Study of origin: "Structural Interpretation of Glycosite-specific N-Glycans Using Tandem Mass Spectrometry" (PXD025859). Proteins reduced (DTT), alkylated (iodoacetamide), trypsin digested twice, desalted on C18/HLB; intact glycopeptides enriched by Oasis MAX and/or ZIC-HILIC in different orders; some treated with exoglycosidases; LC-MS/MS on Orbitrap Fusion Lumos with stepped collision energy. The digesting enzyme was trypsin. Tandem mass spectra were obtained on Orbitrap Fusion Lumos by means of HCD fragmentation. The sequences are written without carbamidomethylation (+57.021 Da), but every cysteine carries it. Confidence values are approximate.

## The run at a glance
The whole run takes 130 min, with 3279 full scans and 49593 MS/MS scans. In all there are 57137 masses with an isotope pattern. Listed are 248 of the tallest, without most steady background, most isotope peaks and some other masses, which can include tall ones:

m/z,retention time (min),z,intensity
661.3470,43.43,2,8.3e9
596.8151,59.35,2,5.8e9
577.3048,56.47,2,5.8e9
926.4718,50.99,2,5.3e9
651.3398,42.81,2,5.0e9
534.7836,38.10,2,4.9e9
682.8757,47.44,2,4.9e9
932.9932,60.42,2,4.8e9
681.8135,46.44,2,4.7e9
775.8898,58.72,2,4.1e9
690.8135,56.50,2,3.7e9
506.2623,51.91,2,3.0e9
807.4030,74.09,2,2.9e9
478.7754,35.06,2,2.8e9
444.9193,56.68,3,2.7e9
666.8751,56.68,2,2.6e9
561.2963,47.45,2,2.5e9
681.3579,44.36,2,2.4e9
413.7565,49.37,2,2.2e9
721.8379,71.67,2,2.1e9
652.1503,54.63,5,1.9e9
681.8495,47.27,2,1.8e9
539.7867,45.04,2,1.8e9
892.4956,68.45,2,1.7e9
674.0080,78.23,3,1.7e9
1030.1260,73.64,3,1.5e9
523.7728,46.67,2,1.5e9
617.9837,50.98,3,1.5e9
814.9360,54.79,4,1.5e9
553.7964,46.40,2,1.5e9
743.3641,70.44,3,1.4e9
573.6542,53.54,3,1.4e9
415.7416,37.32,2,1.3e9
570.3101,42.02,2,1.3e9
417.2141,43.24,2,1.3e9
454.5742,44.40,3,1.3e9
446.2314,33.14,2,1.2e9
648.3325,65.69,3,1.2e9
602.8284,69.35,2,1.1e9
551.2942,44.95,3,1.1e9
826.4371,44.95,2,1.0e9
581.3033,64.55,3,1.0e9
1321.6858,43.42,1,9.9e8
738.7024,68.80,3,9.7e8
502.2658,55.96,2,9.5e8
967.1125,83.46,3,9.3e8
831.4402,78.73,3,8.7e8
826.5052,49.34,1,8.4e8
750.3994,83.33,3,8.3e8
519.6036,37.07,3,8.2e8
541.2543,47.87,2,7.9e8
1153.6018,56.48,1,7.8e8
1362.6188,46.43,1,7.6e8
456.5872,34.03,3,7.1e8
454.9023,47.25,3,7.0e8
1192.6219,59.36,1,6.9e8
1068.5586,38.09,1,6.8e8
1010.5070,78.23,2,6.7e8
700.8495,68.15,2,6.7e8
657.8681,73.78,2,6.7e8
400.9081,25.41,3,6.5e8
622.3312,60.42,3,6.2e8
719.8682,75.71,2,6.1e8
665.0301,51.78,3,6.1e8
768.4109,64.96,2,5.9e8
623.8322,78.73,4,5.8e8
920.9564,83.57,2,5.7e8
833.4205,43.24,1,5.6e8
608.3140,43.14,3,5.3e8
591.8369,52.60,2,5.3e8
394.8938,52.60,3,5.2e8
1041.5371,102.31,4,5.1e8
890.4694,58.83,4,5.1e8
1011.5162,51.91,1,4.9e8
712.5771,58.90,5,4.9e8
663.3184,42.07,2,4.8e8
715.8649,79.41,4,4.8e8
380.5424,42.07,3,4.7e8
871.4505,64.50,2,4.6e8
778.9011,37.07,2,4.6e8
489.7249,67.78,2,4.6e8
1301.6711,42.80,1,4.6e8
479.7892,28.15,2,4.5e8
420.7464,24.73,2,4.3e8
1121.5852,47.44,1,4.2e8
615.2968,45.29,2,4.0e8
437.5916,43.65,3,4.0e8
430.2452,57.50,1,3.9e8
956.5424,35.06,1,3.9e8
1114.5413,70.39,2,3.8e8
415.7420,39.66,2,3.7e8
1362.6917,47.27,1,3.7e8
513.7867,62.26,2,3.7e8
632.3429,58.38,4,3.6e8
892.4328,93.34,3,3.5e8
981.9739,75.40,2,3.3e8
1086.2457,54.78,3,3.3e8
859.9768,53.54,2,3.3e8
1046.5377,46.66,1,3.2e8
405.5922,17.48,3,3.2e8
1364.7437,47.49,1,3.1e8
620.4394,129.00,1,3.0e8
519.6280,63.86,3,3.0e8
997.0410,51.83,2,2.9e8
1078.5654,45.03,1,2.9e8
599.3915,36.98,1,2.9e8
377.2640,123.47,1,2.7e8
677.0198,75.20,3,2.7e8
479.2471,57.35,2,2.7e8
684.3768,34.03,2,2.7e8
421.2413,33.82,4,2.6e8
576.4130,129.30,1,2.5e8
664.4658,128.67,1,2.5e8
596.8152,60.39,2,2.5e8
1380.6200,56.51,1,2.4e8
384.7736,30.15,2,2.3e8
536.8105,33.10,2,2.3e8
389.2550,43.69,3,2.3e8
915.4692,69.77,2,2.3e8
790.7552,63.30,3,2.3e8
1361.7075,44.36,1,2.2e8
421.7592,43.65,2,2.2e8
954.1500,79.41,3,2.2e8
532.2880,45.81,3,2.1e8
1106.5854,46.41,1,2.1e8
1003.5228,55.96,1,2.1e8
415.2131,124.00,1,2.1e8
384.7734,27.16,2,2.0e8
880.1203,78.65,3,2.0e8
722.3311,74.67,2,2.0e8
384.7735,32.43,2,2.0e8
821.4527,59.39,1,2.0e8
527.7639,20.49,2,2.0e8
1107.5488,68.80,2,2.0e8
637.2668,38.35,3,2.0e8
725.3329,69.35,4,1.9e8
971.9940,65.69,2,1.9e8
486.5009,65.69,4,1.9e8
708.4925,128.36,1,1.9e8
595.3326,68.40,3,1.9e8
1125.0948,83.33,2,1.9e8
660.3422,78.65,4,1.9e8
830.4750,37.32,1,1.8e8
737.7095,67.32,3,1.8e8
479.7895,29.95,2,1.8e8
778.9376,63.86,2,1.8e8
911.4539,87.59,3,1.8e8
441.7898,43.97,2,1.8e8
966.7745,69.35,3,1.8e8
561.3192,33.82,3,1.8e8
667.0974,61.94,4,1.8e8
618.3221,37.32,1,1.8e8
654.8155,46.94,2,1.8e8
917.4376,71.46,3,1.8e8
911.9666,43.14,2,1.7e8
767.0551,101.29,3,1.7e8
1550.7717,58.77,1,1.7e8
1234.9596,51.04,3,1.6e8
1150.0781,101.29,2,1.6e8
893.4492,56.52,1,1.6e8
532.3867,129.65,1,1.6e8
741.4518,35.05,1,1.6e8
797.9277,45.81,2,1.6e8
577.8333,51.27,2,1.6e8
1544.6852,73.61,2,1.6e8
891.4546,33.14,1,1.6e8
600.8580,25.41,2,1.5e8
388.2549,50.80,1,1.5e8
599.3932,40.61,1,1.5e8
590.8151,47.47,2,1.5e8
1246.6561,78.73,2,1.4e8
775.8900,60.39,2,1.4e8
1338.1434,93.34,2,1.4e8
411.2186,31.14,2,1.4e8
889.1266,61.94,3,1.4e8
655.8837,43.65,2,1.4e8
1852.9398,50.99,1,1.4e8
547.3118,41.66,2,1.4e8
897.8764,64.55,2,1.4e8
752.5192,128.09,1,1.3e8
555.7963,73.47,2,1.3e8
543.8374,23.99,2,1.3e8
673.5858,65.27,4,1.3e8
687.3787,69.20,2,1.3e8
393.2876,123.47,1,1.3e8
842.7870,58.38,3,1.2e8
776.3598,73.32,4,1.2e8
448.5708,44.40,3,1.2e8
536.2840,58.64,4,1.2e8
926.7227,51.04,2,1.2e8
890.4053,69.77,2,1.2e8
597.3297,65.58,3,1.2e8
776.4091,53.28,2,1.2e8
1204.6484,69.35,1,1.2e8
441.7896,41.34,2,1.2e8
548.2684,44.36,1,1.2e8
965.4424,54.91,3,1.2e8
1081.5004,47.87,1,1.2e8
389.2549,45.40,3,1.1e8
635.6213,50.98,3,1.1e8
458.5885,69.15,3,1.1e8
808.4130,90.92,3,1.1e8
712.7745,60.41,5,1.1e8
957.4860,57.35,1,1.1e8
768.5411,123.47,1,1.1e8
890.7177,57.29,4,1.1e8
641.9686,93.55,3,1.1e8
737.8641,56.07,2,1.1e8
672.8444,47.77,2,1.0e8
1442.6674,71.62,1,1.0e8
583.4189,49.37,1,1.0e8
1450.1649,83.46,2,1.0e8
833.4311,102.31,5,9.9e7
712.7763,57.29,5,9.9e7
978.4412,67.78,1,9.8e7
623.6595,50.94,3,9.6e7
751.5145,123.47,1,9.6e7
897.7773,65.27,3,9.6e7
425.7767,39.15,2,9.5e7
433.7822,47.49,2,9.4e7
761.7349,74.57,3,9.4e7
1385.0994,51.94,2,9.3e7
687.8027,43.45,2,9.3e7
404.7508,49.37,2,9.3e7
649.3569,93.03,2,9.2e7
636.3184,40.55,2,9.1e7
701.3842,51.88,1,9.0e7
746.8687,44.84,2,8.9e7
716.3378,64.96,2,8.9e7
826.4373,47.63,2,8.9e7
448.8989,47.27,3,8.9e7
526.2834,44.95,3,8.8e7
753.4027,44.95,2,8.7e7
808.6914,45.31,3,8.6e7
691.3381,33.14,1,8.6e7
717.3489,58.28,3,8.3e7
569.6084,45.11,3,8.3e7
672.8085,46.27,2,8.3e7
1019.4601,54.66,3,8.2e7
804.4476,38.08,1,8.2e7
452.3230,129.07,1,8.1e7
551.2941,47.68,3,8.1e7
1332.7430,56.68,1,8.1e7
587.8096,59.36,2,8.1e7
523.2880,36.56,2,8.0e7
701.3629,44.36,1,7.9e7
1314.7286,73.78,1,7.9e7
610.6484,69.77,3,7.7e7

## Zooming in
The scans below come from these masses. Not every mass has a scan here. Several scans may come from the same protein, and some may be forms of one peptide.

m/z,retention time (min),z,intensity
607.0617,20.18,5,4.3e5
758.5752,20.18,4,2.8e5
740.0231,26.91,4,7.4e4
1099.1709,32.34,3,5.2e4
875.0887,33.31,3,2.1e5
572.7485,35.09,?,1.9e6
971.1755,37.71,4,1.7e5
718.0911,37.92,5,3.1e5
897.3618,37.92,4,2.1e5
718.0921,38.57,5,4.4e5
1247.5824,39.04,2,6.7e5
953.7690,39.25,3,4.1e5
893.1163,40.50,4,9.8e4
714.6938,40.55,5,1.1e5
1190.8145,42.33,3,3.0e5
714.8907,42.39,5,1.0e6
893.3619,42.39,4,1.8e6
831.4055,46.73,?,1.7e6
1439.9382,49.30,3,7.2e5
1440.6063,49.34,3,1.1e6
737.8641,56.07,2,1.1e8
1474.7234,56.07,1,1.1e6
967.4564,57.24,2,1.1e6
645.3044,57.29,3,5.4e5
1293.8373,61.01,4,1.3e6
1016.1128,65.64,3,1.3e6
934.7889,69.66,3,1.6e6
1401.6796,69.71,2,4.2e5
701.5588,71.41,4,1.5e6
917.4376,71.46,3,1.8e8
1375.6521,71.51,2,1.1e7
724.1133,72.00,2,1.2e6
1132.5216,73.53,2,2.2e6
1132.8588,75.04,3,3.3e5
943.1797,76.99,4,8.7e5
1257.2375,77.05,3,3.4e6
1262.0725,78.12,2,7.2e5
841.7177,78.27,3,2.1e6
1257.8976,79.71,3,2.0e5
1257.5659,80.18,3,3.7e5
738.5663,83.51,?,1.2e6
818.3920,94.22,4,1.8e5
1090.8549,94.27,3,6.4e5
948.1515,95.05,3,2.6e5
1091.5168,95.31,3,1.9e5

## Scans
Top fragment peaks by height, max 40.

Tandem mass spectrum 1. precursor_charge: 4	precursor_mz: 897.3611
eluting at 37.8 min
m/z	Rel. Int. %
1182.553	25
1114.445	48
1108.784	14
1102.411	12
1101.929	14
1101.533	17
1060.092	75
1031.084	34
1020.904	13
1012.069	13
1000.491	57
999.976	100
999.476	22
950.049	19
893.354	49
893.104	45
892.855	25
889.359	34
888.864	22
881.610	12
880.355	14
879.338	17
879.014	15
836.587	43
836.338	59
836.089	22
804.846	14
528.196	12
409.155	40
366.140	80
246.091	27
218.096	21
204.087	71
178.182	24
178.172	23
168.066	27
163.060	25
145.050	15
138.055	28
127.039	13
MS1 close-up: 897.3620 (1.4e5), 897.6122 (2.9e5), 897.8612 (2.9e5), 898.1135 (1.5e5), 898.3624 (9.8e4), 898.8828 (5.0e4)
First choice: unknown

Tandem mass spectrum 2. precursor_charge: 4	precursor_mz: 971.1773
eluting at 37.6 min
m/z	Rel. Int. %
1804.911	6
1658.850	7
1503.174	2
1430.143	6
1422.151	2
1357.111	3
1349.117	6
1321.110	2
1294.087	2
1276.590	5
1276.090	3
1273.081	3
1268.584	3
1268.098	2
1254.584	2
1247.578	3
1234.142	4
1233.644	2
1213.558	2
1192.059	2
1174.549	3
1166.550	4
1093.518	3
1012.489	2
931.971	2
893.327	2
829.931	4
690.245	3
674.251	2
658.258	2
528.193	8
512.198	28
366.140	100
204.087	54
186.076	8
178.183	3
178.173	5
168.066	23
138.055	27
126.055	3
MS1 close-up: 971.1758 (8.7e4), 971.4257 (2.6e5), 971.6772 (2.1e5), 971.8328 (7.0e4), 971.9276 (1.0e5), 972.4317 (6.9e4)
First choice: no peptide assigned

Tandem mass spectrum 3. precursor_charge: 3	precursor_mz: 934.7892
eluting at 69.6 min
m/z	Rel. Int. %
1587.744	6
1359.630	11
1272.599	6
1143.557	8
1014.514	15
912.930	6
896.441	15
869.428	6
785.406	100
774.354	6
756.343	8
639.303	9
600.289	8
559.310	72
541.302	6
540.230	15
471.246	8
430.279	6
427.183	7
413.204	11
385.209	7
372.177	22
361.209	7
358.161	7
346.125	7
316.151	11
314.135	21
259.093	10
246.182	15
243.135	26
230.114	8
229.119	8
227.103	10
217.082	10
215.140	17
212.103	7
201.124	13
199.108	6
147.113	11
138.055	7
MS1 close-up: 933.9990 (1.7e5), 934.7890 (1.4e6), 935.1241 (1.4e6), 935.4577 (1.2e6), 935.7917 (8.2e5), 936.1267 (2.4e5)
First choice: LEEVESSLQTVDLSEETQPEPTDVK (confidence 99%)
From: Breast carcinoma-amplified sequence 1 homolog (Bcas1, Q80YN3)
What each peak is: y7 = 785.406, y5 = 559.310, b2 = 243.135, b3 = 372.177, internal PTD = 314.135, a2 = 215.140, y9 = 1014.514, y8-NH3 = 896.441, internal PEPTD = 540.230, y2 = 246.182, internal SL = 201.124, internal PTDV = 413.204, y12 = 1359.630, internal VES = 316.151, y1 = 147.113, internal ES = 217.082, internal EE = 259.093, internal PE = 227.103, internal PEPTDV = 639.303, b4 = 471.246, internal EV = 229.119, y10 = 1143.557, b7-H2O = 756.343, internal QT = 230.114, b5 = 600.289, internal EEV = 358.161, internal SEE = 346.125, y3 = 361.209, internal QT-H2O = 212.103, b7 = 774.354, internal PT = 199.108, b8-H2O = 869.428, y11 = 1272.599, y5-H2O = 541.302, y14 = 1587.744

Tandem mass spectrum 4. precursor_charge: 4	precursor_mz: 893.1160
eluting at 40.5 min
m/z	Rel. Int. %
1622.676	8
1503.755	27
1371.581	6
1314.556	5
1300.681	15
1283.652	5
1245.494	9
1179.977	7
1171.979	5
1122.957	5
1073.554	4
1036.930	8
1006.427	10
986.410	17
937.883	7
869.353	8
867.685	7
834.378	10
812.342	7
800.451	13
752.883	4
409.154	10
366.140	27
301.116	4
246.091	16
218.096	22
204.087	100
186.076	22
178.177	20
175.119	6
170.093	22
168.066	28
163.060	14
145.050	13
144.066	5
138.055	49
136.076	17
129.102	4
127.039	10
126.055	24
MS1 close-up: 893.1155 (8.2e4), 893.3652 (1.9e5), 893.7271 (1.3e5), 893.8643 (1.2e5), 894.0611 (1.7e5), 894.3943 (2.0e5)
First choice: NMYSGGENVQMNGDTPHDGGHGGGGHGDCEELQR (confidence 90%)
From: Anion exchange protein (Slc4a4, E9Q8N8)
What each peak is: a2 = 218.096, y19 2+ = 986.410, imm. Y = 136.076, b2 = 246.091, y6 = 834.378, b3 = 409.154, y8 = 1006.427, y24 2+ = 1245.494, y16 = 1622.676, y17 2+ = 869.353, y20 2+ = 1036.930, y23 2+ = 1179.977, y18 2+ = 937.883, y13 = 1371.581, y1 = 175.119, y22 2+ = 1122.957, y12 = 1314.556, internal GEN = 301.116

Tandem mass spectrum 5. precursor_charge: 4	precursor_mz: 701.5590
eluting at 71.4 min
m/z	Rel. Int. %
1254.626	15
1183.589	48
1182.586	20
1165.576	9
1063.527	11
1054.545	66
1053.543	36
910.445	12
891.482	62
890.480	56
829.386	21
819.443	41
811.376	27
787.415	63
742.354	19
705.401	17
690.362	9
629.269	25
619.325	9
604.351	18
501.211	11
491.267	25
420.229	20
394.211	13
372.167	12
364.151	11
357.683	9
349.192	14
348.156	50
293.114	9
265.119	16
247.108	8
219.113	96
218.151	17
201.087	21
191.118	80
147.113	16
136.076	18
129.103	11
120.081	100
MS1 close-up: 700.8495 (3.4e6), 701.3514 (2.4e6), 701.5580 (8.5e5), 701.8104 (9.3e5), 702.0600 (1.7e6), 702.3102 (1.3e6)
First choice: AYHEQLSVAEITNACFEPANQMVK plus an iron(III) ion in place of three protons (+52.911 Da), site not determined (confidence 40%) or something else (confidence 60%)
From: Tubulin alpha-1A chain (Tuba1a, P68369) (or a close relative), if the peptide is right
What each peak is: imm. F = 120.081, y7 = 787.415, b7-H2O = 811.376, b5 = 629.269, b7 = 829.386, b6 = 742.354, imm. Y = 136.076, y1 = 147.113, y7 2+ = 394.211, b3 = 372.167, b8-H2O = 910.445, y1-H2O = 129.103, y9 = 1063.527, b4 = 501.211, y6 = 690.362, y5 = 619.325

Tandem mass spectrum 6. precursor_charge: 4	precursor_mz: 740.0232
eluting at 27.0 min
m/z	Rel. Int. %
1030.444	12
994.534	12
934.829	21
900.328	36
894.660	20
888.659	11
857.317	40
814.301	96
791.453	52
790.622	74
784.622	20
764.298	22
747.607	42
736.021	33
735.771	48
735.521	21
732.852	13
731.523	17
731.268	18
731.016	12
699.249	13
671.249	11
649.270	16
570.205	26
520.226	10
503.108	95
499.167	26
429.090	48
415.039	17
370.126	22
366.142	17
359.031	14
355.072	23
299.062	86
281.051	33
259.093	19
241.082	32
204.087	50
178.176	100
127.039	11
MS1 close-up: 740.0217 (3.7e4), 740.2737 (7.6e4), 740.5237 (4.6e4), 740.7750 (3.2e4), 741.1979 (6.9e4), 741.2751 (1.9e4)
First choice: EEEEAEDKEDDDDRDEDEDEEDEK (confidence 90%)
From: Calreticulin (Calr, P14211)
What each peak is: y20 3+ = 814.301, y19 3+ = 790.622, parent-NH3 4+ = 735.771, y18 3+ = 747.607, y21 3+ = 857.317, y22 3+ = 900.328, parent-NH3 4+ iso1 = 736.021, b2-H2O = 241.082, b4-H2O = 499.167, b5-H2O = 570.205, y6 = 764.298, b3-H2O = 370.126, y15 2+ = 934.829, parent-H2O 4+ = 735.521, b2 = 259.093, y5 = 649.270, b6-H2O = 699.249, y4 = 520.226

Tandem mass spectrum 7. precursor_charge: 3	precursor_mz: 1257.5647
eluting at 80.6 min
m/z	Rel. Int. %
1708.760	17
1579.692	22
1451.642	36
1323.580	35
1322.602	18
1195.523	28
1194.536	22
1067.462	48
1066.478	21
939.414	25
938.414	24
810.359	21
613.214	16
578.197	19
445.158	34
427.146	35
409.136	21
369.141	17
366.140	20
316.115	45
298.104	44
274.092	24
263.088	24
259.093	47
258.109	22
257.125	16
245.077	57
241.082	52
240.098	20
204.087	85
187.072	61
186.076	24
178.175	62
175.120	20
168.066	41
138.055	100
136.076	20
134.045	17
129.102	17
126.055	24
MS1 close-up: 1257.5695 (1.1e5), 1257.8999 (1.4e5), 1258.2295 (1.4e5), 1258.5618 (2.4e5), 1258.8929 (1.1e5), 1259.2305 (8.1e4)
First choice: AACEQLHQQ(deam)QQQQQEETTAATLLLQGEEEGEED (confidence 25%) or AACEQLHQQQ(deam)QQQQEETTAATLLLQGEEEGEED (confidence 20%) or AACEQLHQQQQ(deam)QQQEETTAATLLLQGEEEGEED (confidence 20%) or AACEQLHQQQQQ(deam)QQEETTAATLLLQGEEEGEED (confidence 10%) or something else (confidence 25%)
From: Transcriptional activator protein Pur-alpha (Pura, P42669), if the peptide is right
What each peak is for the leading candidate: y2-H2O = 245.077, b9 = 1067.462, internal GEE = 316.115, internal GEE-H2O = 298.104, b12 = 1451.642, b11 = 1323.580, internal GEEE = 445.158, b10 = 1195.523, b8 iso1 = 939.414, y2 = 263.088, b8 = 938.414, b13 = 1579.692, b7 = 810.359, y5 = 578.197, y1 = 134.045

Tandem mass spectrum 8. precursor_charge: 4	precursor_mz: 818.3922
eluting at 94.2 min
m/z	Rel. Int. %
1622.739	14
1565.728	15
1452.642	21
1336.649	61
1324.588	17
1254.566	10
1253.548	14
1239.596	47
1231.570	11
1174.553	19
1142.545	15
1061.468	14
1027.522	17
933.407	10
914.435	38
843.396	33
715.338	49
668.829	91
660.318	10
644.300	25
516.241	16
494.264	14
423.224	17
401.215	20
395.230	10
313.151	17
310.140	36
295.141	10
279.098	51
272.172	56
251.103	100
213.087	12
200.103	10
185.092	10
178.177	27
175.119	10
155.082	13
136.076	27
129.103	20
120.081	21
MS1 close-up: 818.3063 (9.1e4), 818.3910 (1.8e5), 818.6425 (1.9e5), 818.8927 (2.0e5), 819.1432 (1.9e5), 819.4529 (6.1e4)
First choice: DYLGDFIEHYAQLGPSQPPDLAQAQDEPR (confidence 99%)
From: Transcriptional activator protein Pur-alpha (Pura, P42669)
What each peak is: a2 = 251.103, y12 2+ = 668.829, y12 = 1336.649, y2 = 272.172, b2 = 279.098, y6 = 715.338, y11 = 1239.596, y8 = 914.435, internal PPD = 310.140, y7 = 843.396, imm. Y = 136.076, y5 = 644.300, imm. F = 120.081, b12 = 1452.642, y3 = 401.215, b11 = 1324.588, internal PSQ = 313.151, y9 = 1027.522, internal PPDL = 423.224, y4 = 516.241, y10 = 1142.545, b13 = 1565.728, b14 = 1622.739, b10 = 1253.548, internal PPDLA = 494.264, internal GP = 155.082, internal PD = 213.087, internal PSQ-H2O = 295.141, internal AQ = 200.103, y1 = 175.119, internal PS = 185.092, y12-NH3 2+ = 660.318

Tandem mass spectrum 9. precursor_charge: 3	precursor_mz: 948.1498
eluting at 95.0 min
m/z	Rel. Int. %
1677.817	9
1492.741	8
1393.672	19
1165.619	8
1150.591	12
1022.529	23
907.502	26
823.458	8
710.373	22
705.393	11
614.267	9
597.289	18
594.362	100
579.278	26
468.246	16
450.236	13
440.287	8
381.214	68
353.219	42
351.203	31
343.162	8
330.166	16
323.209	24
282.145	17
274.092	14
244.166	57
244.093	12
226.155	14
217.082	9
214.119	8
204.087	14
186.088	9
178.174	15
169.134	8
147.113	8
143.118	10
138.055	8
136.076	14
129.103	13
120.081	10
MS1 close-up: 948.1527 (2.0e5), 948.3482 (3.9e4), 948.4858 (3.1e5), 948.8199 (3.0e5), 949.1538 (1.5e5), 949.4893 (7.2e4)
First choice: (pyro)-QVAVSELLENVGQVNEQDGGAQPGPVPK (confidence 99%)
From: Wolframin (Wfs1, P56695)
What each peak is: y6 = 594.362, b4 = 381.214, y2 = 244.166, a4 = 353.219, internal PGPV = 351.203, b6-H2O = 579.278, y10 = 907.502, y11 = 1022.529, b7 = 710.373, y14 = 1393.672, b6 = 597.289, b3 = 282.145, internal SEL = 330.166, b5 = 468.246, y2-H2O = 226.155, y1-H2O = 129.103, b5-H2O = 450.236, internal EN = 244.093, y12 = 1150.591, y7-NH3 = 705.393, y17 = 1677.817, internal GQ = 186.088, internal SE = 217.082, internal NV = 214.119, y1 = 147.113, b11 = 1165.619, internal ENV = 343.162, y4 = 440.287, y15 = 1492.741, b8 = 823.458

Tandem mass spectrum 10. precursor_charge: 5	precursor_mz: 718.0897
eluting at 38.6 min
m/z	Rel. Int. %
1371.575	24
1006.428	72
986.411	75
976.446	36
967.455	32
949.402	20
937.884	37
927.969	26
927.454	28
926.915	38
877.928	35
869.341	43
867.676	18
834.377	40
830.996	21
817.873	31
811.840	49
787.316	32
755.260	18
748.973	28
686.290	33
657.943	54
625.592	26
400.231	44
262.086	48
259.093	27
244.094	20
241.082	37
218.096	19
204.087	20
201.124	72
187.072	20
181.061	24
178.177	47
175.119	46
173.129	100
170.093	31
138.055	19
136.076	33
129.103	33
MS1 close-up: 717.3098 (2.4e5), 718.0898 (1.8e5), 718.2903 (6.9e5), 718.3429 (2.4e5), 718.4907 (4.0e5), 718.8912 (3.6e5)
Against scan 4, this peptide measures about 16.98 Da heavier. Shared peaks include that scan's y1, y6, y8, y13, y18 2+ and y19 2+.
First choice: NM(ox)YSGGENVQMN(deam)GDTPHDGGHGGGGHGDCEELQR (confidence 65%) or NM(ox)YSGGEN(deam)VQMNGDTPHDGGHGGGGHGDCEELQR (confidence 10%) or NM(ox)YSGGENVQMNGDTPHDGGHGGGGHGDCEELQR via the M+1 peak (confidence 5%) or something else (confidence 20%)
From: Anion exchange protein (Slc4a4, E9Q8N8)
What each peak is for the leading candidate: y19 2+ = 986.411, y8 = 1006.428, y19 3+ = 657.943, y16 2+ = 811.840, b2 = 262.086, y1 = 175.119, y6 = 834.377, internal EE-H2O = 241.082, y18 2+ = 937.884, imm. Y = 136.076, y13 2+ = 686.290, y23 3+ = 787.316, y22 3+ = 748.973, internal EE = 259.093, y18 3+ = 625.592, y13 = 1371.575, y24 3+ = 830.996, internal EN = 244.094, internal GE = 187.072, y7 = 949.402, b7 = 755.260

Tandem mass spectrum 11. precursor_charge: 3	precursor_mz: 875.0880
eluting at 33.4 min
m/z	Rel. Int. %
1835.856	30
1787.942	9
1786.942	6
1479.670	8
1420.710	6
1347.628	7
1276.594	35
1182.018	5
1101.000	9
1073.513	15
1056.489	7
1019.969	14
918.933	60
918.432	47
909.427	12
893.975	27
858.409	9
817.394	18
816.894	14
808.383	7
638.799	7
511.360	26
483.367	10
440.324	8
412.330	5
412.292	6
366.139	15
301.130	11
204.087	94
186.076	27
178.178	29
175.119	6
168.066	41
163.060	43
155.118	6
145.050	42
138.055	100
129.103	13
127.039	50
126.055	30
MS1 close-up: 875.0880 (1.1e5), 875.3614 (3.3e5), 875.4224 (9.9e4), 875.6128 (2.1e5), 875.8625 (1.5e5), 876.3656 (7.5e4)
First choice: unidentified

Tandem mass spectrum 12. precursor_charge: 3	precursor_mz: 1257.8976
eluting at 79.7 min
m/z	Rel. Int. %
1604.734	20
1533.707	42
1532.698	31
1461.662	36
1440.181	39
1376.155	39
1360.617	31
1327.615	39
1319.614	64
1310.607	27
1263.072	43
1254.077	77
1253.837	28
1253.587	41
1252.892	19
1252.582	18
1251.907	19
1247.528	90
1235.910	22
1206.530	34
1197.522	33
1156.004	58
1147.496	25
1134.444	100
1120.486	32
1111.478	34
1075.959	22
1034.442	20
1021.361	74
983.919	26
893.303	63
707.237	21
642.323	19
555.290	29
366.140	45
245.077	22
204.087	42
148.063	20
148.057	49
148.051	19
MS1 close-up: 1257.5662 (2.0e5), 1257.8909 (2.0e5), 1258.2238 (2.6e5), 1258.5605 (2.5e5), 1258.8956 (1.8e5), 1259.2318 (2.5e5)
First choice: no reliable match

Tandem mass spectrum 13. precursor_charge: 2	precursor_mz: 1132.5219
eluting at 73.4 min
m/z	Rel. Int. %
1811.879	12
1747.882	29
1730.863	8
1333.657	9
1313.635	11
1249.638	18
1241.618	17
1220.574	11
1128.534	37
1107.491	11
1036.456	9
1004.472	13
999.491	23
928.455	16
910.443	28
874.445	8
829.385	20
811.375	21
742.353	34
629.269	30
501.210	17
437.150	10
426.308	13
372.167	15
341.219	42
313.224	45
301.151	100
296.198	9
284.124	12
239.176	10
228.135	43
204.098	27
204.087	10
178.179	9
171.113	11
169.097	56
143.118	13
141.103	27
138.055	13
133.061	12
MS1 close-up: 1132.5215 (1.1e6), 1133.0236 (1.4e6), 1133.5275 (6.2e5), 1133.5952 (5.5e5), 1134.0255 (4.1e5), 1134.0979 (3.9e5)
First choice: AYHEQLSVAEITNACFEPAN (confidence 99%)
From: Tubulin alpha-1A chain (Tuba1a, P68369) (or a close relative)
What each peak is: y3 = 301.151, internal PA = 169.097, b10 = 1128.534, b6 = 742.353, b5 = 629.269, b8-H2O = 910.443, internal PA-CO = 141.103, y2 = 204.098, b9 = 999.491, b7-H2O = 811.375, b7 = 829.385, b4 = 501.210, b11 = 1241.618, b8 = 928.455, b3 = 372.167, internal VA-CO = 143.118, y3-NH3 = 284.124, y1 = 133.061, internal VA = 171.113, internal CFE = 437.150

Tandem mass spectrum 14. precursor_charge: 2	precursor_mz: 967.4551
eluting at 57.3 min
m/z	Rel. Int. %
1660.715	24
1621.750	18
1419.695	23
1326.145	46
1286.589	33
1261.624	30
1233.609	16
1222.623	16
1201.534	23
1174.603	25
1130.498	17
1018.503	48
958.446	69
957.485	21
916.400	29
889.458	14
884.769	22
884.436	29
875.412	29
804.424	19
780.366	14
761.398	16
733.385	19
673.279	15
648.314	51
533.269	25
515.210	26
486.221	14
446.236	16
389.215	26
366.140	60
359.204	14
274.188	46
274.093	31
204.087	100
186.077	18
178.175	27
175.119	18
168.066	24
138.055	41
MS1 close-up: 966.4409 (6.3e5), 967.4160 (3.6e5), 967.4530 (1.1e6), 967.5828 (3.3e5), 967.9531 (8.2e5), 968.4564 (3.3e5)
First choice: (pyro)-QSSVTSQSQDVASLSSPSR (confidence 90%)
From: Calcium-transporting ATPase (Atp2b2, S4R1C4)
What each peak is: parent-H2O 2+ = 958.446, b9 = 916.400, y5 = 533.269, b12 = 1201.534, y7 = 733.385, y8 = 804.424, y1 = 175.119, b11 = 1130.498, y4 = 446.236, y12 = 1233.609, y3 = 359.204, b5 = 486.221
Further peaks fit a co-eluting peptide: SPQSNGTSGVEQICVDVR, charge 2, m/z 966.96; its peaks: y2 = 274.188, y3 = 389.215, y5 = 648.314, y6 = 761.398, y7 = 889.458, y8 = 1018.503, y11 = 1261.624, y13 = 1419.695

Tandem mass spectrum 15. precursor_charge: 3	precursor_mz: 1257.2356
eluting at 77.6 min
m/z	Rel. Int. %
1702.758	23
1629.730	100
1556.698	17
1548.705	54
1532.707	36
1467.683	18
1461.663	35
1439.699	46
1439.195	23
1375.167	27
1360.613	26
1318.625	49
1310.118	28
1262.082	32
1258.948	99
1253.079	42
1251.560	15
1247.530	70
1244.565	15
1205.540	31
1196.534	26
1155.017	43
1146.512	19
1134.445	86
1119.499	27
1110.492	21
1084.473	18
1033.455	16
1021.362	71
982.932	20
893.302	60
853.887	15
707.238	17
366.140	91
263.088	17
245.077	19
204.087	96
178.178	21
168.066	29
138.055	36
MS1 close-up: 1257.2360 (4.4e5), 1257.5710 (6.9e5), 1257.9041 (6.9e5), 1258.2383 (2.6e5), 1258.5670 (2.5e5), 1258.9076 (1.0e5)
First choice: AACEQLHQQQQQQQEETTAATLLLQGEEEGEED (confidence 90%)
From: Transcriptional activator protein Pur-alpha (Pura, P42669)
What each peak is: y10 = 1134.445, y9 = 1021.362, y11 = 1247.530, y8 = 893.302, b23 2+ = 1318.625, b25 2+ iso1 = 1439.699, b20 2+ = 1155.017, b22-H2O 2+ = 1253.079, y14 = 1532.707, y13 = 1461.663, b22 2+ = 1262.082, b21 2+ = 1205.540, b23-NH3 2+ = 1310.118, b19 2+ = 1119.499, b24 2+ = 1375.167, b21-H2O 2+ = 1196.534, y12 = 1360.613, b25 2+ = 1439.195, b19-H2O 2+ = 1110.492, b16 2+ = 982.932, b20-NH3 2+ = 1146.512, y2-H2O = 245.077, y2 = 263.088, y6 = 707.238, b17 2+ = 1033.455, b14 2+ = 853.887, parent-NH3 3+ = 1251.560

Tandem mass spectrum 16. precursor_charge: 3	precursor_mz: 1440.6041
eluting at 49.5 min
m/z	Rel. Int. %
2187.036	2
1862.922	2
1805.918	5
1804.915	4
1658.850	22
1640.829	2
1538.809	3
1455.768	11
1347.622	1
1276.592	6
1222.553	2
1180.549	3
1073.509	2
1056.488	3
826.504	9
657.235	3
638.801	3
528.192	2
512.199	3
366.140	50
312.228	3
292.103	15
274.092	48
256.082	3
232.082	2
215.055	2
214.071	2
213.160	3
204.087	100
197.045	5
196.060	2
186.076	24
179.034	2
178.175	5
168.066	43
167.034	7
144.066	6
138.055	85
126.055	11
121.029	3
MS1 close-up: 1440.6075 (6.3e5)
First choice: VLVAPPSEEANTTK, glycosylated (about 2864 Da of glycan, composition uncertain) (confidence 90%)
From: Excitatory amino acid transporter 2 (Slc1a2, P43006)
What each peak is: HexNAc = 204.087, HexNAc fragment = 138.055, HexHexNAc = 366.140, HexNAc-2H2O = 168.066, HexNAc-H2O = 186.076, Y1 = 1658.850, Y0 = 1455.768, HexNAc fragment = 144.066, Y1+Fuc iso1 = 1805.918, Y1+Fuc = 1804.915, b3 = 312.228, HexHexNAcFuc = 512.199, y10-NH3 = 1056.488, b2 = 213.160, y10 = 1073.509, Hex2HexNAc = 528.192

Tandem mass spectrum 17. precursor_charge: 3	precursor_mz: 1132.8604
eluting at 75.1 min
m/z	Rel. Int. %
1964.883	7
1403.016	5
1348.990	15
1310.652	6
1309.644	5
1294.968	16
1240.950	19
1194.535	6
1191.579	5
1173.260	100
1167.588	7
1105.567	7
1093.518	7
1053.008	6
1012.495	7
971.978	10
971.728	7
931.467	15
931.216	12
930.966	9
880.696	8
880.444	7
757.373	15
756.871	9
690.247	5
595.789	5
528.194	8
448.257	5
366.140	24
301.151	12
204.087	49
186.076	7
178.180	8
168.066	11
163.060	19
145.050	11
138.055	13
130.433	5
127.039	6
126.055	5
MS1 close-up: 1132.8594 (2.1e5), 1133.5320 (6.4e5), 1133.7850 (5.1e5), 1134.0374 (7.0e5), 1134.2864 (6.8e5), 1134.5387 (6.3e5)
First choice: AACEQLHQQQQQQQEETTAATLLLQGEEEG (confidence 50%) or something else (confidence 50%)
From: Transcriptional activator protein Pur-alpha (Pura, P42669), if the peptide is right
What each peak is: b16 = 1964.883, b10 = 1194.535

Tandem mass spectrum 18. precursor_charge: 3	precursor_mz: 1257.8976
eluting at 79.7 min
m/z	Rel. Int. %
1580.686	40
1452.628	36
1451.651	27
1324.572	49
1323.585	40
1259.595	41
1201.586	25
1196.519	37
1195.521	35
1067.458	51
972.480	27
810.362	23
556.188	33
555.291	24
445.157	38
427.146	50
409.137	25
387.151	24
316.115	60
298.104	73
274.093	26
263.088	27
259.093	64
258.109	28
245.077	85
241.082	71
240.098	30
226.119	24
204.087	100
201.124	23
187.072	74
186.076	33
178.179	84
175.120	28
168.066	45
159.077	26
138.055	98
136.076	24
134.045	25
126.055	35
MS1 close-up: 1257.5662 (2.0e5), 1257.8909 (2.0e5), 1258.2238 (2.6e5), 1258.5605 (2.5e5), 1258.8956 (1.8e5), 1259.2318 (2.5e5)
First choice: AACEQLHQ(deam)QQQQQQEETTAATLLLQGEEEGEED via the M+1 peak (confidence 15%) or AACEQLHQQ(deam)QQQ(deam)QQEETTAATLLLQGEEEGEED (confidence 10%) or AACEQLHQ(deam)QQQQ(deam)QQEETTAATLLLQGEEEGEED (confidence 10%) or AACEQLHQQ(deam)QQ(deam)QQQEETTAATLLLQGEEEGEED (confidence 5%) or something else (confidence 60%)
From: Transcriptional activator protein Pur-alpha (Pura, P42669), if the peptide is right
What each peak is for the leading candidate: y2-H2O = 245.077, b9 = 1067.458, b11 = 1323.585, b10 iso1 = 1196.519, b10 = 1195.521, b12 = 1451.651, y2 = 263.088, y1 = 134.045, b7 = 810.362

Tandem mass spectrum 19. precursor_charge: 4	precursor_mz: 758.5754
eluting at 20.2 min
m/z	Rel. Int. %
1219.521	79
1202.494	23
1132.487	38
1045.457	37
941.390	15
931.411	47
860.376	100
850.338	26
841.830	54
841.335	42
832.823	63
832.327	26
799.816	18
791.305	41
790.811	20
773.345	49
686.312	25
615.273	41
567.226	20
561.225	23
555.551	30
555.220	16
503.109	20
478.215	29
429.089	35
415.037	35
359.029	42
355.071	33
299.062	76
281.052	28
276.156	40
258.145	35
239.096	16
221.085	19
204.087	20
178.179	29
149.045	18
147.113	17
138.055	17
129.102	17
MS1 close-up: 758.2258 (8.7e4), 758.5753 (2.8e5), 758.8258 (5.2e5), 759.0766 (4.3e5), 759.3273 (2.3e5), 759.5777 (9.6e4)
First choice: QGHSDSHYSSHSSSNTLSSNASSAHSDEK (confidence 90%)
From: Signal-induced proliferation-associated 1-like protein 1 (Sipa1l1, Q8C0T5)
What each peak is: y8 = 860.376, y12 = 1219.521, b16-NH3 2+ = 841.830, y7 = 773.345, y9 = 931.411, b16-H2O 2+ = 841.335, b15-NH3 2+ = 791.305, y5 = 615.273, y2 = 276.156, y11 = 1132.487, y10 = 1045.457, y2-H2O = 258.145, y4 = 478.215, b16 2+ = 850.338, y6 = 686.312, y12-NH3 = 1202.494, b16 3+ = 567.226, b15-H2O 2+ = 790.811, b15 2+ = 799.816, y1-H2O = 129.102, y1 = 147.113, b18-H2O 2+ = 941.390

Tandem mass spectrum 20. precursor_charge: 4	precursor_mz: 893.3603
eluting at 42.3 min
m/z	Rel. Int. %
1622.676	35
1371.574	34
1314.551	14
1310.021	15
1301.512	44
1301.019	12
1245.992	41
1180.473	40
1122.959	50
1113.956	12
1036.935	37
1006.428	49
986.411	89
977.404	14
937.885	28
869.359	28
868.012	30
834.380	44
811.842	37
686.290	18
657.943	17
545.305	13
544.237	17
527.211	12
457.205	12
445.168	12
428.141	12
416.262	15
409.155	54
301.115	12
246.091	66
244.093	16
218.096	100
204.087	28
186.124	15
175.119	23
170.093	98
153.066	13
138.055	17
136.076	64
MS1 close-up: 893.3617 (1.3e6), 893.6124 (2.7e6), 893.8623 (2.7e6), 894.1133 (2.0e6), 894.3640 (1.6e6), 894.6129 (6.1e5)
Compared with scan 4, the neutral mass is about 0.98 Da heavier. Recurring here: that scan's y12, y13, y16, y17 2+, y18 2+, y19 2+, y20 2+ and y22 2+. Shifted by that mass, divided by the ion's charge: scan 4's y23 2+ to 1180.473, y24 2+ to 1245.992.
First choice: NMYSGGENVQMN(deam)GDTPHDGGHGGGGHGDCEELQR (confidence 99%)
From: Anion exchange protein (Slc4a4, E9Q8N8)
What each peak is: a2 = 218.096, y19 2+ = 986.411, b2 = 246.091, imm. Y = 136.076, b3 = 409.155, y22 2+ = 1122.959, y8 = 1006.428, y6 = 834.380, y25-NH3 2+ = 1301.512, y24 2+ = 1245.992, y23 2+ = 1180.473, y20 2+ = 1036.935, y16 2+ = 811.842, y16 = 1622.676, y13 = 1371.574, y17 2+ = 869.359, y18 2+ = 937.885, y1 = 175.119, y13 2+ = 686.290, y19 3+ = 657.943, internal EN = 244.093, y3 = 416.262, y25 2+ = 1310.021, y19-H2O 2+ = 977.404, y12 = 1314.551, y4 = 545.305, internal GEN = 301.115, y22-H2O 2+ = 1113.956, y25-H2O 2+ = 1301.019

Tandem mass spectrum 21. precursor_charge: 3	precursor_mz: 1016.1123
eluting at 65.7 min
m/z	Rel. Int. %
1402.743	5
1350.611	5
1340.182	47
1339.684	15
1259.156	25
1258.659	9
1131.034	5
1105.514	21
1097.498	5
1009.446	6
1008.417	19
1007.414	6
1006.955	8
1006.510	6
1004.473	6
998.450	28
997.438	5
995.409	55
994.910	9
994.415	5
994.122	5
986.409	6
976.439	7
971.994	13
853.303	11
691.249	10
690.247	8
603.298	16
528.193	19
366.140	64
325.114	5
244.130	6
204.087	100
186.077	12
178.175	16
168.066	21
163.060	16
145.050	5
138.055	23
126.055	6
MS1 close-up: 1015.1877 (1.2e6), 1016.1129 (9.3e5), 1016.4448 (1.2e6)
First choice: not identified

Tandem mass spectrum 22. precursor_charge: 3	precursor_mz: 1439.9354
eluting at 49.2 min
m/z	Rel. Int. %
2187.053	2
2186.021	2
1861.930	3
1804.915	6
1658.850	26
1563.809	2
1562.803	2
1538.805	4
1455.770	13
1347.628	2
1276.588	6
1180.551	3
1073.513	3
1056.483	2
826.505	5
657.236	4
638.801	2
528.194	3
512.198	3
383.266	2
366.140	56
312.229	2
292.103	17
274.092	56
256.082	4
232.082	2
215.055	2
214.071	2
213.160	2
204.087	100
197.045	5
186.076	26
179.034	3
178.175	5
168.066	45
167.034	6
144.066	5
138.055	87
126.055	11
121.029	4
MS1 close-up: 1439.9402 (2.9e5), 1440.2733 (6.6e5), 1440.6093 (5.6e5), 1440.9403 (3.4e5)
First choice: VLVAPPSEEANTTK plus an N-glycan near 2862 Da; its composition is open (confidence 90%)
From: Excitatory amino acid transporter 2 (Slc1a2, P43006)
What each peak is: HexNAc = 204.087, HexNAc fragment = 138.055, HexHexNAc = 366.140, NeuAc-H2O = 274.092, HexNAc-2H2O = 168.066, Y1 = 1658.850, HexNAc-H2O = 186.076, NeuAc = 292.103, Y0 = 1455.770, Y1+Fuc = 1804.915, HexNAc fragment = 144.066, HexHexNAcNeuAc = 657.236, Y2 = 1861.930, y10 = 1073.513, HexHexNAcFuc = 512.198, Hex2HexNAc = 528.194, b3 = 312.229, b2 = 213.160, y10-NH3 = 1056.483, Y4 = 2186.021, b4 = 383.266

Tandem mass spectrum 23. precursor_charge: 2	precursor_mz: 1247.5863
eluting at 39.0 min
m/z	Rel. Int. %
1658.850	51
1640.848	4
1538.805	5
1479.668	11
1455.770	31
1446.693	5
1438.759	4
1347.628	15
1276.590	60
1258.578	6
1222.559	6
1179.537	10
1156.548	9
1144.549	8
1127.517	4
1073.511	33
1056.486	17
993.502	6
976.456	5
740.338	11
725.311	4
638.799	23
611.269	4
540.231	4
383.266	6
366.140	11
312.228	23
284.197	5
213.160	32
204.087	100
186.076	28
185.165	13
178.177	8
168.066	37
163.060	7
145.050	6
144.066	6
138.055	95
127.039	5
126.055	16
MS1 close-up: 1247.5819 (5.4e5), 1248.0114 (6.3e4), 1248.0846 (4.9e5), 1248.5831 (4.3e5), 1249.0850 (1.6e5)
First choice: VLVAPPSEEANTTK, glycosylated (about 1038 Da of glycan, composition uncertain) (confidence 90%)
From: Excitatory amino acid transporter 2 (Slc1a2, P43006)
What each peak is: HexNAc = 204.087, HexNAc fragment = 138.055, Y1 = 1658.850, HexNAc-2H2O = 168.066, y10 = 1073.511, b2 = 213.160, Y0 = 1455.770, HexNAc-H2O = 186.076, b3 = 312.228, y10-NH3 = 1056.486, a2 = 185.165, HexHexNAc = 366.140, y11 = 1144.549, b4 = 383.266, HexNAc fragment = 144.066, y9 = 976.456, internal LVA = 284.197, internal PPSEE = 540.231, internal PPSEEA = 611.269, y11-NH3 = 1127.517

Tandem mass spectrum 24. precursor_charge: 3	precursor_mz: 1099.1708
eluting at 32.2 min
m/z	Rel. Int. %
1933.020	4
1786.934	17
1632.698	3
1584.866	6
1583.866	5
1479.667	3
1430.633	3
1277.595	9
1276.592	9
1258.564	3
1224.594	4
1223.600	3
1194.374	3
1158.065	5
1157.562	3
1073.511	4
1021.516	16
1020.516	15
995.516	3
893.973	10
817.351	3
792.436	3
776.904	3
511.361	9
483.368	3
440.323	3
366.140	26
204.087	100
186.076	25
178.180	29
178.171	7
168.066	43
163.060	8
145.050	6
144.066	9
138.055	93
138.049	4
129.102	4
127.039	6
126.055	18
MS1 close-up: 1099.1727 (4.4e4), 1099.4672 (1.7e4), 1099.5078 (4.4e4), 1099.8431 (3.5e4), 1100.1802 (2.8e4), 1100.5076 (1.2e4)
First choice: unknown

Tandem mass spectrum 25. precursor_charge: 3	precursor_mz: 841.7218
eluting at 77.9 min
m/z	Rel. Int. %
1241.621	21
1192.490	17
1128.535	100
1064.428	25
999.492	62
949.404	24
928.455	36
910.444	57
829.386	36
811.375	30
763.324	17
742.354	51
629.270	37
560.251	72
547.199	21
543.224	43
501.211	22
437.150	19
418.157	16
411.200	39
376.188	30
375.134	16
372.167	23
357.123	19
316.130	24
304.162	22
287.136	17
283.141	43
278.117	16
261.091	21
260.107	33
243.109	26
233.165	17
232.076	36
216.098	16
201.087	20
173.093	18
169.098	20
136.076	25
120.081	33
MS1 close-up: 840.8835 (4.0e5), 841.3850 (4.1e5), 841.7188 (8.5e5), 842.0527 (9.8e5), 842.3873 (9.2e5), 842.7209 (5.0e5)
Compared with scan 13, the neutral mass is about 259.11 Da heavier. Shared peaks include scan 13's b4, b5, b6, b7, b8, b9, b10 and b11.
First choice: AYHEQLSVAEITNACFEPANQM (confidence 99%)
From: Tubulin alpha-1A chain (Tuba1a, P68369) (or a close relative)
What each peak is: b10 = 1128.535, y5 = 560.251, b9 = 999.492, b8-H2O = 910.444, b6 = 742.354, internal PAN = 283.141, y5-NH3 = 543.224, internal PANQ = 411.200, b5 = 629.270, b7 = 829.386, b8 = 928.455, internal AC = 232.076, y2-H2O = 260.107, imm. F = 120.081, b7-H2O = 811.375, internal NQ = 243.109, imm. Y = 136.076, b3 = 372.167, b4 = 501.211, y2-NH3 = 261.091, b11 = 1241.621, internal PA = 169.098, internal AE = 201.087, internal CFE = 437.150, internal AE-CO = 173.093, internal TNA = 287.136, internal TN = 216.098, y3-NH3 = 375.134, y2 = 278.117

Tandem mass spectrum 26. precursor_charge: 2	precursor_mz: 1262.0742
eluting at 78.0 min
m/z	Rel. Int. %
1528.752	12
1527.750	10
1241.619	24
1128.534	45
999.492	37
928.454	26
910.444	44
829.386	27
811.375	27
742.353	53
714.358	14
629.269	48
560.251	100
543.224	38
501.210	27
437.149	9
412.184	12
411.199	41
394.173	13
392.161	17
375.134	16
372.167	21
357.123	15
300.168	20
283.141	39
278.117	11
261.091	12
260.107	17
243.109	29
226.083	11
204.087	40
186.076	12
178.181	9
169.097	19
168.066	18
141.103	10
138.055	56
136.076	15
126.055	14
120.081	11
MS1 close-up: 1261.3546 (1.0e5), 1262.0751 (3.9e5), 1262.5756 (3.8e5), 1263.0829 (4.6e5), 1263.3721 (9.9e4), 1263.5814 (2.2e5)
The same neutral mass as scan 25, at another charge and at about the same time. Recurring here: scan 25's b6, b7, b8, b9, b10, b11, y2 and y5.
First choice: AYHEQLSVAEITNACFEPANQM (confidence 99%)
From: Tubulin alpha-1A chain (Tuba1a, P68369) (or a close relative)
What each peak is: y5 = 560.251, b6 = 742.353, b5 = 629.269, b10 = 1128.534, b8-H2O = 910.444, internal PANQ = 411.199, internal PAN = 283.141, y5-NH3 = 543.224, b9 = 999.492, internal NQ = 243.109, b4 = 501.210, b7-H2O = 811.375, b7 = 829.386, b8 = 928.454, b11 = 1241.619, b3 = 372.167, internal PA = 169.097, y3 = 392.161, y2-H2O = 260.107, y3-NH3 = 375.134, imm. Y = 136.076, a6 = 714.358, internal EPAN = 412.184, y2-NH3 = 261.091, b14 iso1 = 1528.752, y2 = 278.117, imm. F = 120.081, internal PA-CO = 141.103, b14 = 1527.750, internal CFE = 437.149

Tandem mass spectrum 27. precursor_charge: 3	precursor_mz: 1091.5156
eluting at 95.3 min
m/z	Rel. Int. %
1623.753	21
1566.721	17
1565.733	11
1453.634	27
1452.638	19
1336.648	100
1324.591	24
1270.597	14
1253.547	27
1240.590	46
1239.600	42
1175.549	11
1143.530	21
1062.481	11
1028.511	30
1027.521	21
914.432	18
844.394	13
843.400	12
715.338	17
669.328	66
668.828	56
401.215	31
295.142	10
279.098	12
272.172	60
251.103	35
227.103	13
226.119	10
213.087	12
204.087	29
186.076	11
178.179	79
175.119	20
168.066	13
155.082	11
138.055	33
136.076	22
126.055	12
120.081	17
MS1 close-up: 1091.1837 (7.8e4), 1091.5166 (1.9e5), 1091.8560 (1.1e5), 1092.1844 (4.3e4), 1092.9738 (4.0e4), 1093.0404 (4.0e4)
First choice: DYLGDFIEHYAQ(deam)LGPSQPPDLAQAQDEPR via the M+1 peak (confidence 75%) or DYLGDFIEHYAQLGPSQ(deam)PPDLAQAQDEPR via the M+1 peak (confidence 10%)
From: Transcriptional activator protein Pur-alpha (Pura, P42669)
What each peak is for the leading candidate: y12 = 1336.648, y12 2+ iso1 = 669.328, y2 = 272.172, y12 2+ = 668.828, y11 = 1239.600, a2 = 251.103, y3 = 401.215, b10 = 1253.547, b12 = 1453.634, b11 = 1324.591, imm. Y = 136.076, y9 = 1027.521, b14 = 1623.753, y1 = 175.119, y8 = 914.432, b13 = 1566.721, y6 = 715.338, imm. F = 120.081, b23-NH3 2+ = 1270.597, internal EP = 227.103, b2 = 279.098, y7 = 843.400, internal PD = 213.087, internal GP = 155.082, internal QP = 226.119

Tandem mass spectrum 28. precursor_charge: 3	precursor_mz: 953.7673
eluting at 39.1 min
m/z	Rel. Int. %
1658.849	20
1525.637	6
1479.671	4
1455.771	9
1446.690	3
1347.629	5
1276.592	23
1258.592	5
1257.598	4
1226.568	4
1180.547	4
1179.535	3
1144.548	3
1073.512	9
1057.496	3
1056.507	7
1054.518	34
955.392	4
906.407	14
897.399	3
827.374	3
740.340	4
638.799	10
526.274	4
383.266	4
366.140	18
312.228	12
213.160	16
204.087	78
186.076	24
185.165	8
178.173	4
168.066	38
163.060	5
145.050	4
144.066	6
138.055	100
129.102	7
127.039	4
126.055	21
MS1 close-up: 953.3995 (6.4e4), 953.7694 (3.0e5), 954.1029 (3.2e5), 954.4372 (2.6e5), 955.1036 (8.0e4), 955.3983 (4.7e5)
First choice: VLVAPPSEEANTTK plus an N-glycan near 1404 Da; its composition is open (confidence 90%)
From: Excitatory amino acid transporter 2 (Slc1a2, P43006)
What each peak is: HexNAc fragment = 138.055, HexNAc = 204.087, HexNAc-2H2O = 168.066, HexNAc-H2O = 186.076, Y1 = 1658.849, HexHexNAc = 366.140, b2 = 213.160, b3 = 312.228, y10 = 1073.512, Y0 = 1455.771, a2 = 185.165, y1-H2O = 129.102, HexNAc fragment = 144.066, b4 = 383.266, y11 = 1144.548

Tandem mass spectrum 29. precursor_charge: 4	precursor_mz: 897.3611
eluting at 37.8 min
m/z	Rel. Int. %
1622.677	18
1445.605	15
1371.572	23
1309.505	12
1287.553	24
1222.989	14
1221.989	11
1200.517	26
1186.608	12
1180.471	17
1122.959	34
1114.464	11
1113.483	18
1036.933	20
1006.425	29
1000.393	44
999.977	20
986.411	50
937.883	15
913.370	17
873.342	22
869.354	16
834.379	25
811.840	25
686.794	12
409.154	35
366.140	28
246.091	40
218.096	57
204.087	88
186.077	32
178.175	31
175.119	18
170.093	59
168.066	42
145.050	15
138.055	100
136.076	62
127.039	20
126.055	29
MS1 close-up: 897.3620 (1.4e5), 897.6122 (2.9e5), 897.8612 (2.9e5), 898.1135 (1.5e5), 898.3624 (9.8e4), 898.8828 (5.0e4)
Against scan 20, this peptide measures about 16.00 Da heavier. Recurring here: scan 20's y16, y16 2+, y17 2+, y18 2+, y19 2+, y20 2+, y22 2+ and y23 2+.
First choice: NMYSGGENVQM(ox)N(deam)GDTPHDGGHGGGGHGDCEELQR (confidence 85%) or something else (confidence 15%)
From: Anion exchange protein (Slc4a4, E9Q8N8)
What each peak is: imm. Y = 136.076, a2 = 218.096, y19 2+ = 986.411, b2 = 246.091, b3 = 409.154, y22 2+ = 1122.959, y8 = 1006.425, y10 = 1200.517, y16 2+ = 811.840, y6 = 834.379, y13 = 1371.572, y20 2+ = 1036.933, y1 = 175.119, y16 = 1622.677, y23 2+ = 1180.471, y17 2+ = 869.354, y18 2+ = 937.883, y25-NH3 2+ = 1309.505

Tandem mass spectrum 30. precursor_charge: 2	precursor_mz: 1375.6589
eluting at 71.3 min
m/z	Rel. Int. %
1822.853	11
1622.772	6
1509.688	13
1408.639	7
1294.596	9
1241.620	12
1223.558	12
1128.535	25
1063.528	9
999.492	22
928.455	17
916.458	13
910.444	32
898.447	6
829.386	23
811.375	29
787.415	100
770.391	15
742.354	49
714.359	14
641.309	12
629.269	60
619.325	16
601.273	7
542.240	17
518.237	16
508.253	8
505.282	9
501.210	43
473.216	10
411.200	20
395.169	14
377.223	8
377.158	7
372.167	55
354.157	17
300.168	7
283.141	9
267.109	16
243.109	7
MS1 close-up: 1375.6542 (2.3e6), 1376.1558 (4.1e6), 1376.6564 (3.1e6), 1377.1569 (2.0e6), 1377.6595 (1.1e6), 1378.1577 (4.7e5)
Relative to scan 25, the neutral mass is about 227.16 Da heavier. The peaks in common include that scan's b4, b5, b6, b7, b8, b9, b10 and b11. Moved by the same mass: that scan's y2 to 505.282 (y4 here), y5 to 787.415 (y7 here).
First choice: AYHEQLSVAEITNACFEPANQMVK (confidence 99%)
From: Tubulin alpha-1A chain (Tuba1a, P68369) (or a close relative)
What each peak is: y7 = 787.415, b5 = 629.269, b3 = 372.167, b6 = 742.354, b4 = 501.210, b8-H2O = 910.444, b7-H2O = 811.375, b10 = 1128.535, b7 = 829.386, b9 = 999.492, internal PANQ = 411.200, b8 = 928.455, internal PANQM = 542.240, b3-H2O = 354.157, y5 = 619.325, internal HE = 267.109, y7-NH3 = 770.391, a6 = 714.359, internal HEQ = 395.169, y13 = 1509.688, y8 = 916.458, y10 = 1223.558, internal PANQMV = 641.309, b11 = 1241.620, y16 = 1822.853, a4 = 473.216, internal PAN = 283.141, y9 = 1063.528, y4 = 505.282, y11 = 1294.596, y3 = 377.223, internal HEQL = 508.253, y12 = 1408.639, a5 = 601.273, internal HEQ-H2O = 377.158, internal NQ = 243.109, y8-H2O = 898.447, y14 = 1622.772

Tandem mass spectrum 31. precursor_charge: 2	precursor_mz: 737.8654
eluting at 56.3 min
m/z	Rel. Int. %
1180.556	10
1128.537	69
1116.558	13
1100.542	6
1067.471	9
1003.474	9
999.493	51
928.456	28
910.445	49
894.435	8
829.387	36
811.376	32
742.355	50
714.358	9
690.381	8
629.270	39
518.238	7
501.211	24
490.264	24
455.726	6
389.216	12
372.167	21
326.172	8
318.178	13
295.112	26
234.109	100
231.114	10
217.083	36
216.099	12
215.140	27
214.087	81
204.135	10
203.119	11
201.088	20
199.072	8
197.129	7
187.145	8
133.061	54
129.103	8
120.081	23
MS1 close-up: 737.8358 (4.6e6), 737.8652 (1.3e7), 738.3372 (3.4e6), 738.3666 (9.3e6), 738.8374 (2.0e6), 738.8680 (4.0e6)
Against scan 13, the neutral mass is about 789.31 Da lighter. The peaks in common include scan 13's b4, b5, b6, b7, b8, b9, b10 and y1.
First choice: AYHEQLSVAEITN (confidence 99%)
From: Tubulin alpha-1A chain (Tuba1a, P68369) (or a close relative)
What each peak is: y2 = 234.109, b10 = 1128.537, y1 = 133.061, b9 = 999.493, b6 = 742.355, b8-H2O = 910.445, b5 = 629.270, y2-NH3 = 217.083, b7 = 829.387, b7-H2O = 811.376, b8 = 928.456, internal IT = 215.140, b4 = 501.211, b3 = 372.167, internal AE = 201.088, y2-H2O = 216.099, a6 = 714.358, internal IT-CO = 187.145, internal IT-H2O = 197.129, a10 = 1100.542, b8-H2O 2+ = 455.726

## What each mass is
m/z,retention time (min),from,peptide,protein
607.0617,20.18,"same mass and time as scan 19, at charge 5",QGHSDSHYSSHSSSNTLSSNASSAHSDEK,Sipa1l1
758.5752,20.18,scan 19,QGHSDSHYSSHSSSNTLSSNASSAHSDEK,Sipa1l1
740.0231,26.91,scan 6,EEEEAEDKEDDDDRDEDEDEEDEK,Calr
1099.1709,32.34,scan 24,unlabelled,-
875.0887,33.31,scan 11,unlabelled,-
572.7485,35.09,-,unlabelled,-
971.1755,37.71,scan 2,unlabelled,-
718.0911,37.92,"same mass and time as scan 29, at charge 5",NMYSGGENVQM(ox)N(deam)GDTPHDGGHGGGGHGDCEELQR,Slc4a4
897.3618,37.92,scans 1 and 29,NMYSGGENVQM(ox)N(deam)GDTPHDGGHGGGGHGDCEELQR,Slc4a4
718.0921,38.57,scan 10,NM(ox)YSGGENVQMN(deam)GDTPHDGGHGGGGHGDCEELQR (uncertain),Slc4a4
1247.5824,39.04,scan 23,"VLVAPPSEEANTTK with an N-glycan of about 1038 Da, composition not settled",Slc1a2
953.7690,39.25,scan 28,"VLVAPPSEEANTTK with an N-glycan of about 1404 Da, composition not settled",Slc1a2
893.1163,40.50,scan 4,NMYSGGENVQMNGDTPHDGGHGGGGHGDCEELQR,Slc4a4
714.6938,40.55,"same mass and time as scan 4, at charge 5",NMYSGGENVQMNGDTPHDGGHGGGGHGDCEELQR,Slc4a4
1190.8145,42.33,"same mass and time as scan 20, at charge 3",NMYSGGENVQMN(deam)GDTPHDGGHGGGGHGDCEELQR,Slc4a4
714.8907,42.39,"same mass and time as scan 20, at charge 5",NMYSGGENVQMN(deam)GDTPHDGGHGGGGHGDCEELQR,Slc4a4
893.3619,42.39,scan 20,NMYSGGENVQMN(deam)GDTPHDGGHGGGGHGDCEELQR,Slc4a4
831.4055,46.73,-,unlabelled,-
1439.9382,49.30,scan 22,"VLVAPPSEEANTTK with an N-glycan of about 2862 Da, composition not settled",Slc1a2
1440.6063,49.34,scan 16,"VLVAPPSEEANTTK, glycosylated (about 2864 Da of glycan, composition uncertain)",Slc1a2
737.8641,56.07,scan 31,AYHEQLSVAEITN,Tuba1a (or a close relative)
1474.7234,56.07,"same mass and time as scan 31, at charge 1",AYHEQLSVAEITN,Tuba1a (or a close relative)
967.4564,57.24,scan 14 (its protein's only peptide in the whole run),(pyro)-QSSVTSQSQDVASLSSPSR,Atp2b2 (rests on one peptide)
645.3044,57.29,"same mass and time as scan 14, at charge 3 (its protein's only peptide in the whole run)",(pyro)-QSSVTSQSQDVASLSSPSR,Atp2b2 (rests on one peptide)
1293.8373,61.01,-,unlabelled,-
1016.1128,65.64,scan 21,unlabelled,-
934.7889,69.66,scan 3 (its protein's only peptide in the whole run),LEEVESSLQTVDLSEETQPEPTDVK,Bcas1 (rests on one peptide)
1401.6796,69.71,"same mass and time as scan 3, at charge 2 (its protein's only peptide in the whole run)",LEEVESSLQTVDLSEETQPEPTDVK,Bcas1 (rests on one peptide)
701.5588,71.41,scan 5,AYHEQLSVAEITNACFEPANQMVK with an iron(III) ion in place of three protons (+52.911 Da); the site is not settled (only a guess),"Tuba1a (or a close relative), if the peptide is right"
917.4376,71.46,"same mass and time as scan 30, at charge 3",AYHEQLSVAEITNACFEPANQMVK,Tuba1a (or a close relative)
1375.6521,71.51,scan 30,AYHEQLSVAEITNACFEPANQMVK,Tuba1a (or a close relative)
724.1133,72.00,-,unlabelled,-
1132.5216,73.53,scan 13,AYHEQLSVAEITNACFEPAN,Tuba1a (or a close relative)
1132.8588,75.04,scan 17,AACEQLHQQQQQQQEETTAATLLLQGEEEG (only a guess),"Pura, if the peptide is right"
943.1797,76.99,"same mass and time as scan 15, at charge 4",AACEQLHQQQQQQQEETTAATLLLQGEEEGEED,Pura
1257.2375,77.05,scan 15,AACEQLHQQQQQQQEETTAATLLLQGEEEGEED,Pura
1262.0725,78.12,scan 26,AYHEQLSVAEITNACFEPANQM,Tuba1a (or a close relative)
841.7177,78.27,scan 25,AYHEQLSVAEITNACFEPANQM,Tuba1a (or a close relative)
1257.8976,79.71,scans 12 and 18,AACEQLHQ(deam)QQQQQQEETTAATLLLQGEEEGEED via the M+1 peak (only a guess),"Pura, if the peptide is right"
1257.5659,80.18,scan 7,AACEQLHQQ(deam)QQQQQEETTAATLLLQGEEEGEED (only a guess),"Pura, if the peptide is right"
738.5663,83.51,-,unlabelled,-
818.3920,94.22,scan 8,DYLGDFIEHYAQLGPSQPPDLAQAQDEPR,Pura
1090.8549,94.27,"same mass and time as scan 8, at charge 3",DYLGDFIEHYAQLGPSQPPDLAQAQDEPR,Pura
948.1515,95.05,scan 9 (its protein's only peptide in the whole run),(pyro)-QVAVSELLENVGQVNEQDGGAQPGPVPK,Wfs1 (rests on one peptide)
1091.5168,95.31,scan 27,DYLGDFIEHYAQ(deam)LGPSQPPDLAQAQDEPR via the M+1 peak (uncertain),Pura

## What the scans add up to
- Scans 8, 15 and 27: 2 peptides of Transcriptional activator protein Pur-alpha (Pura, P42669). These scans cover residues 111-139 and 289-321 of its 321 residues. Scans 7, 17 and 18 may belong here too.
- Scans 13, 25, 26, 30 and 31: 4 peptides of Tubulin alpha-1A chain (Tuba1a, P68369). These scans cover residues 281-304 of its 451 residues. Each could also come from a close relative. Scan 5 may belong here too.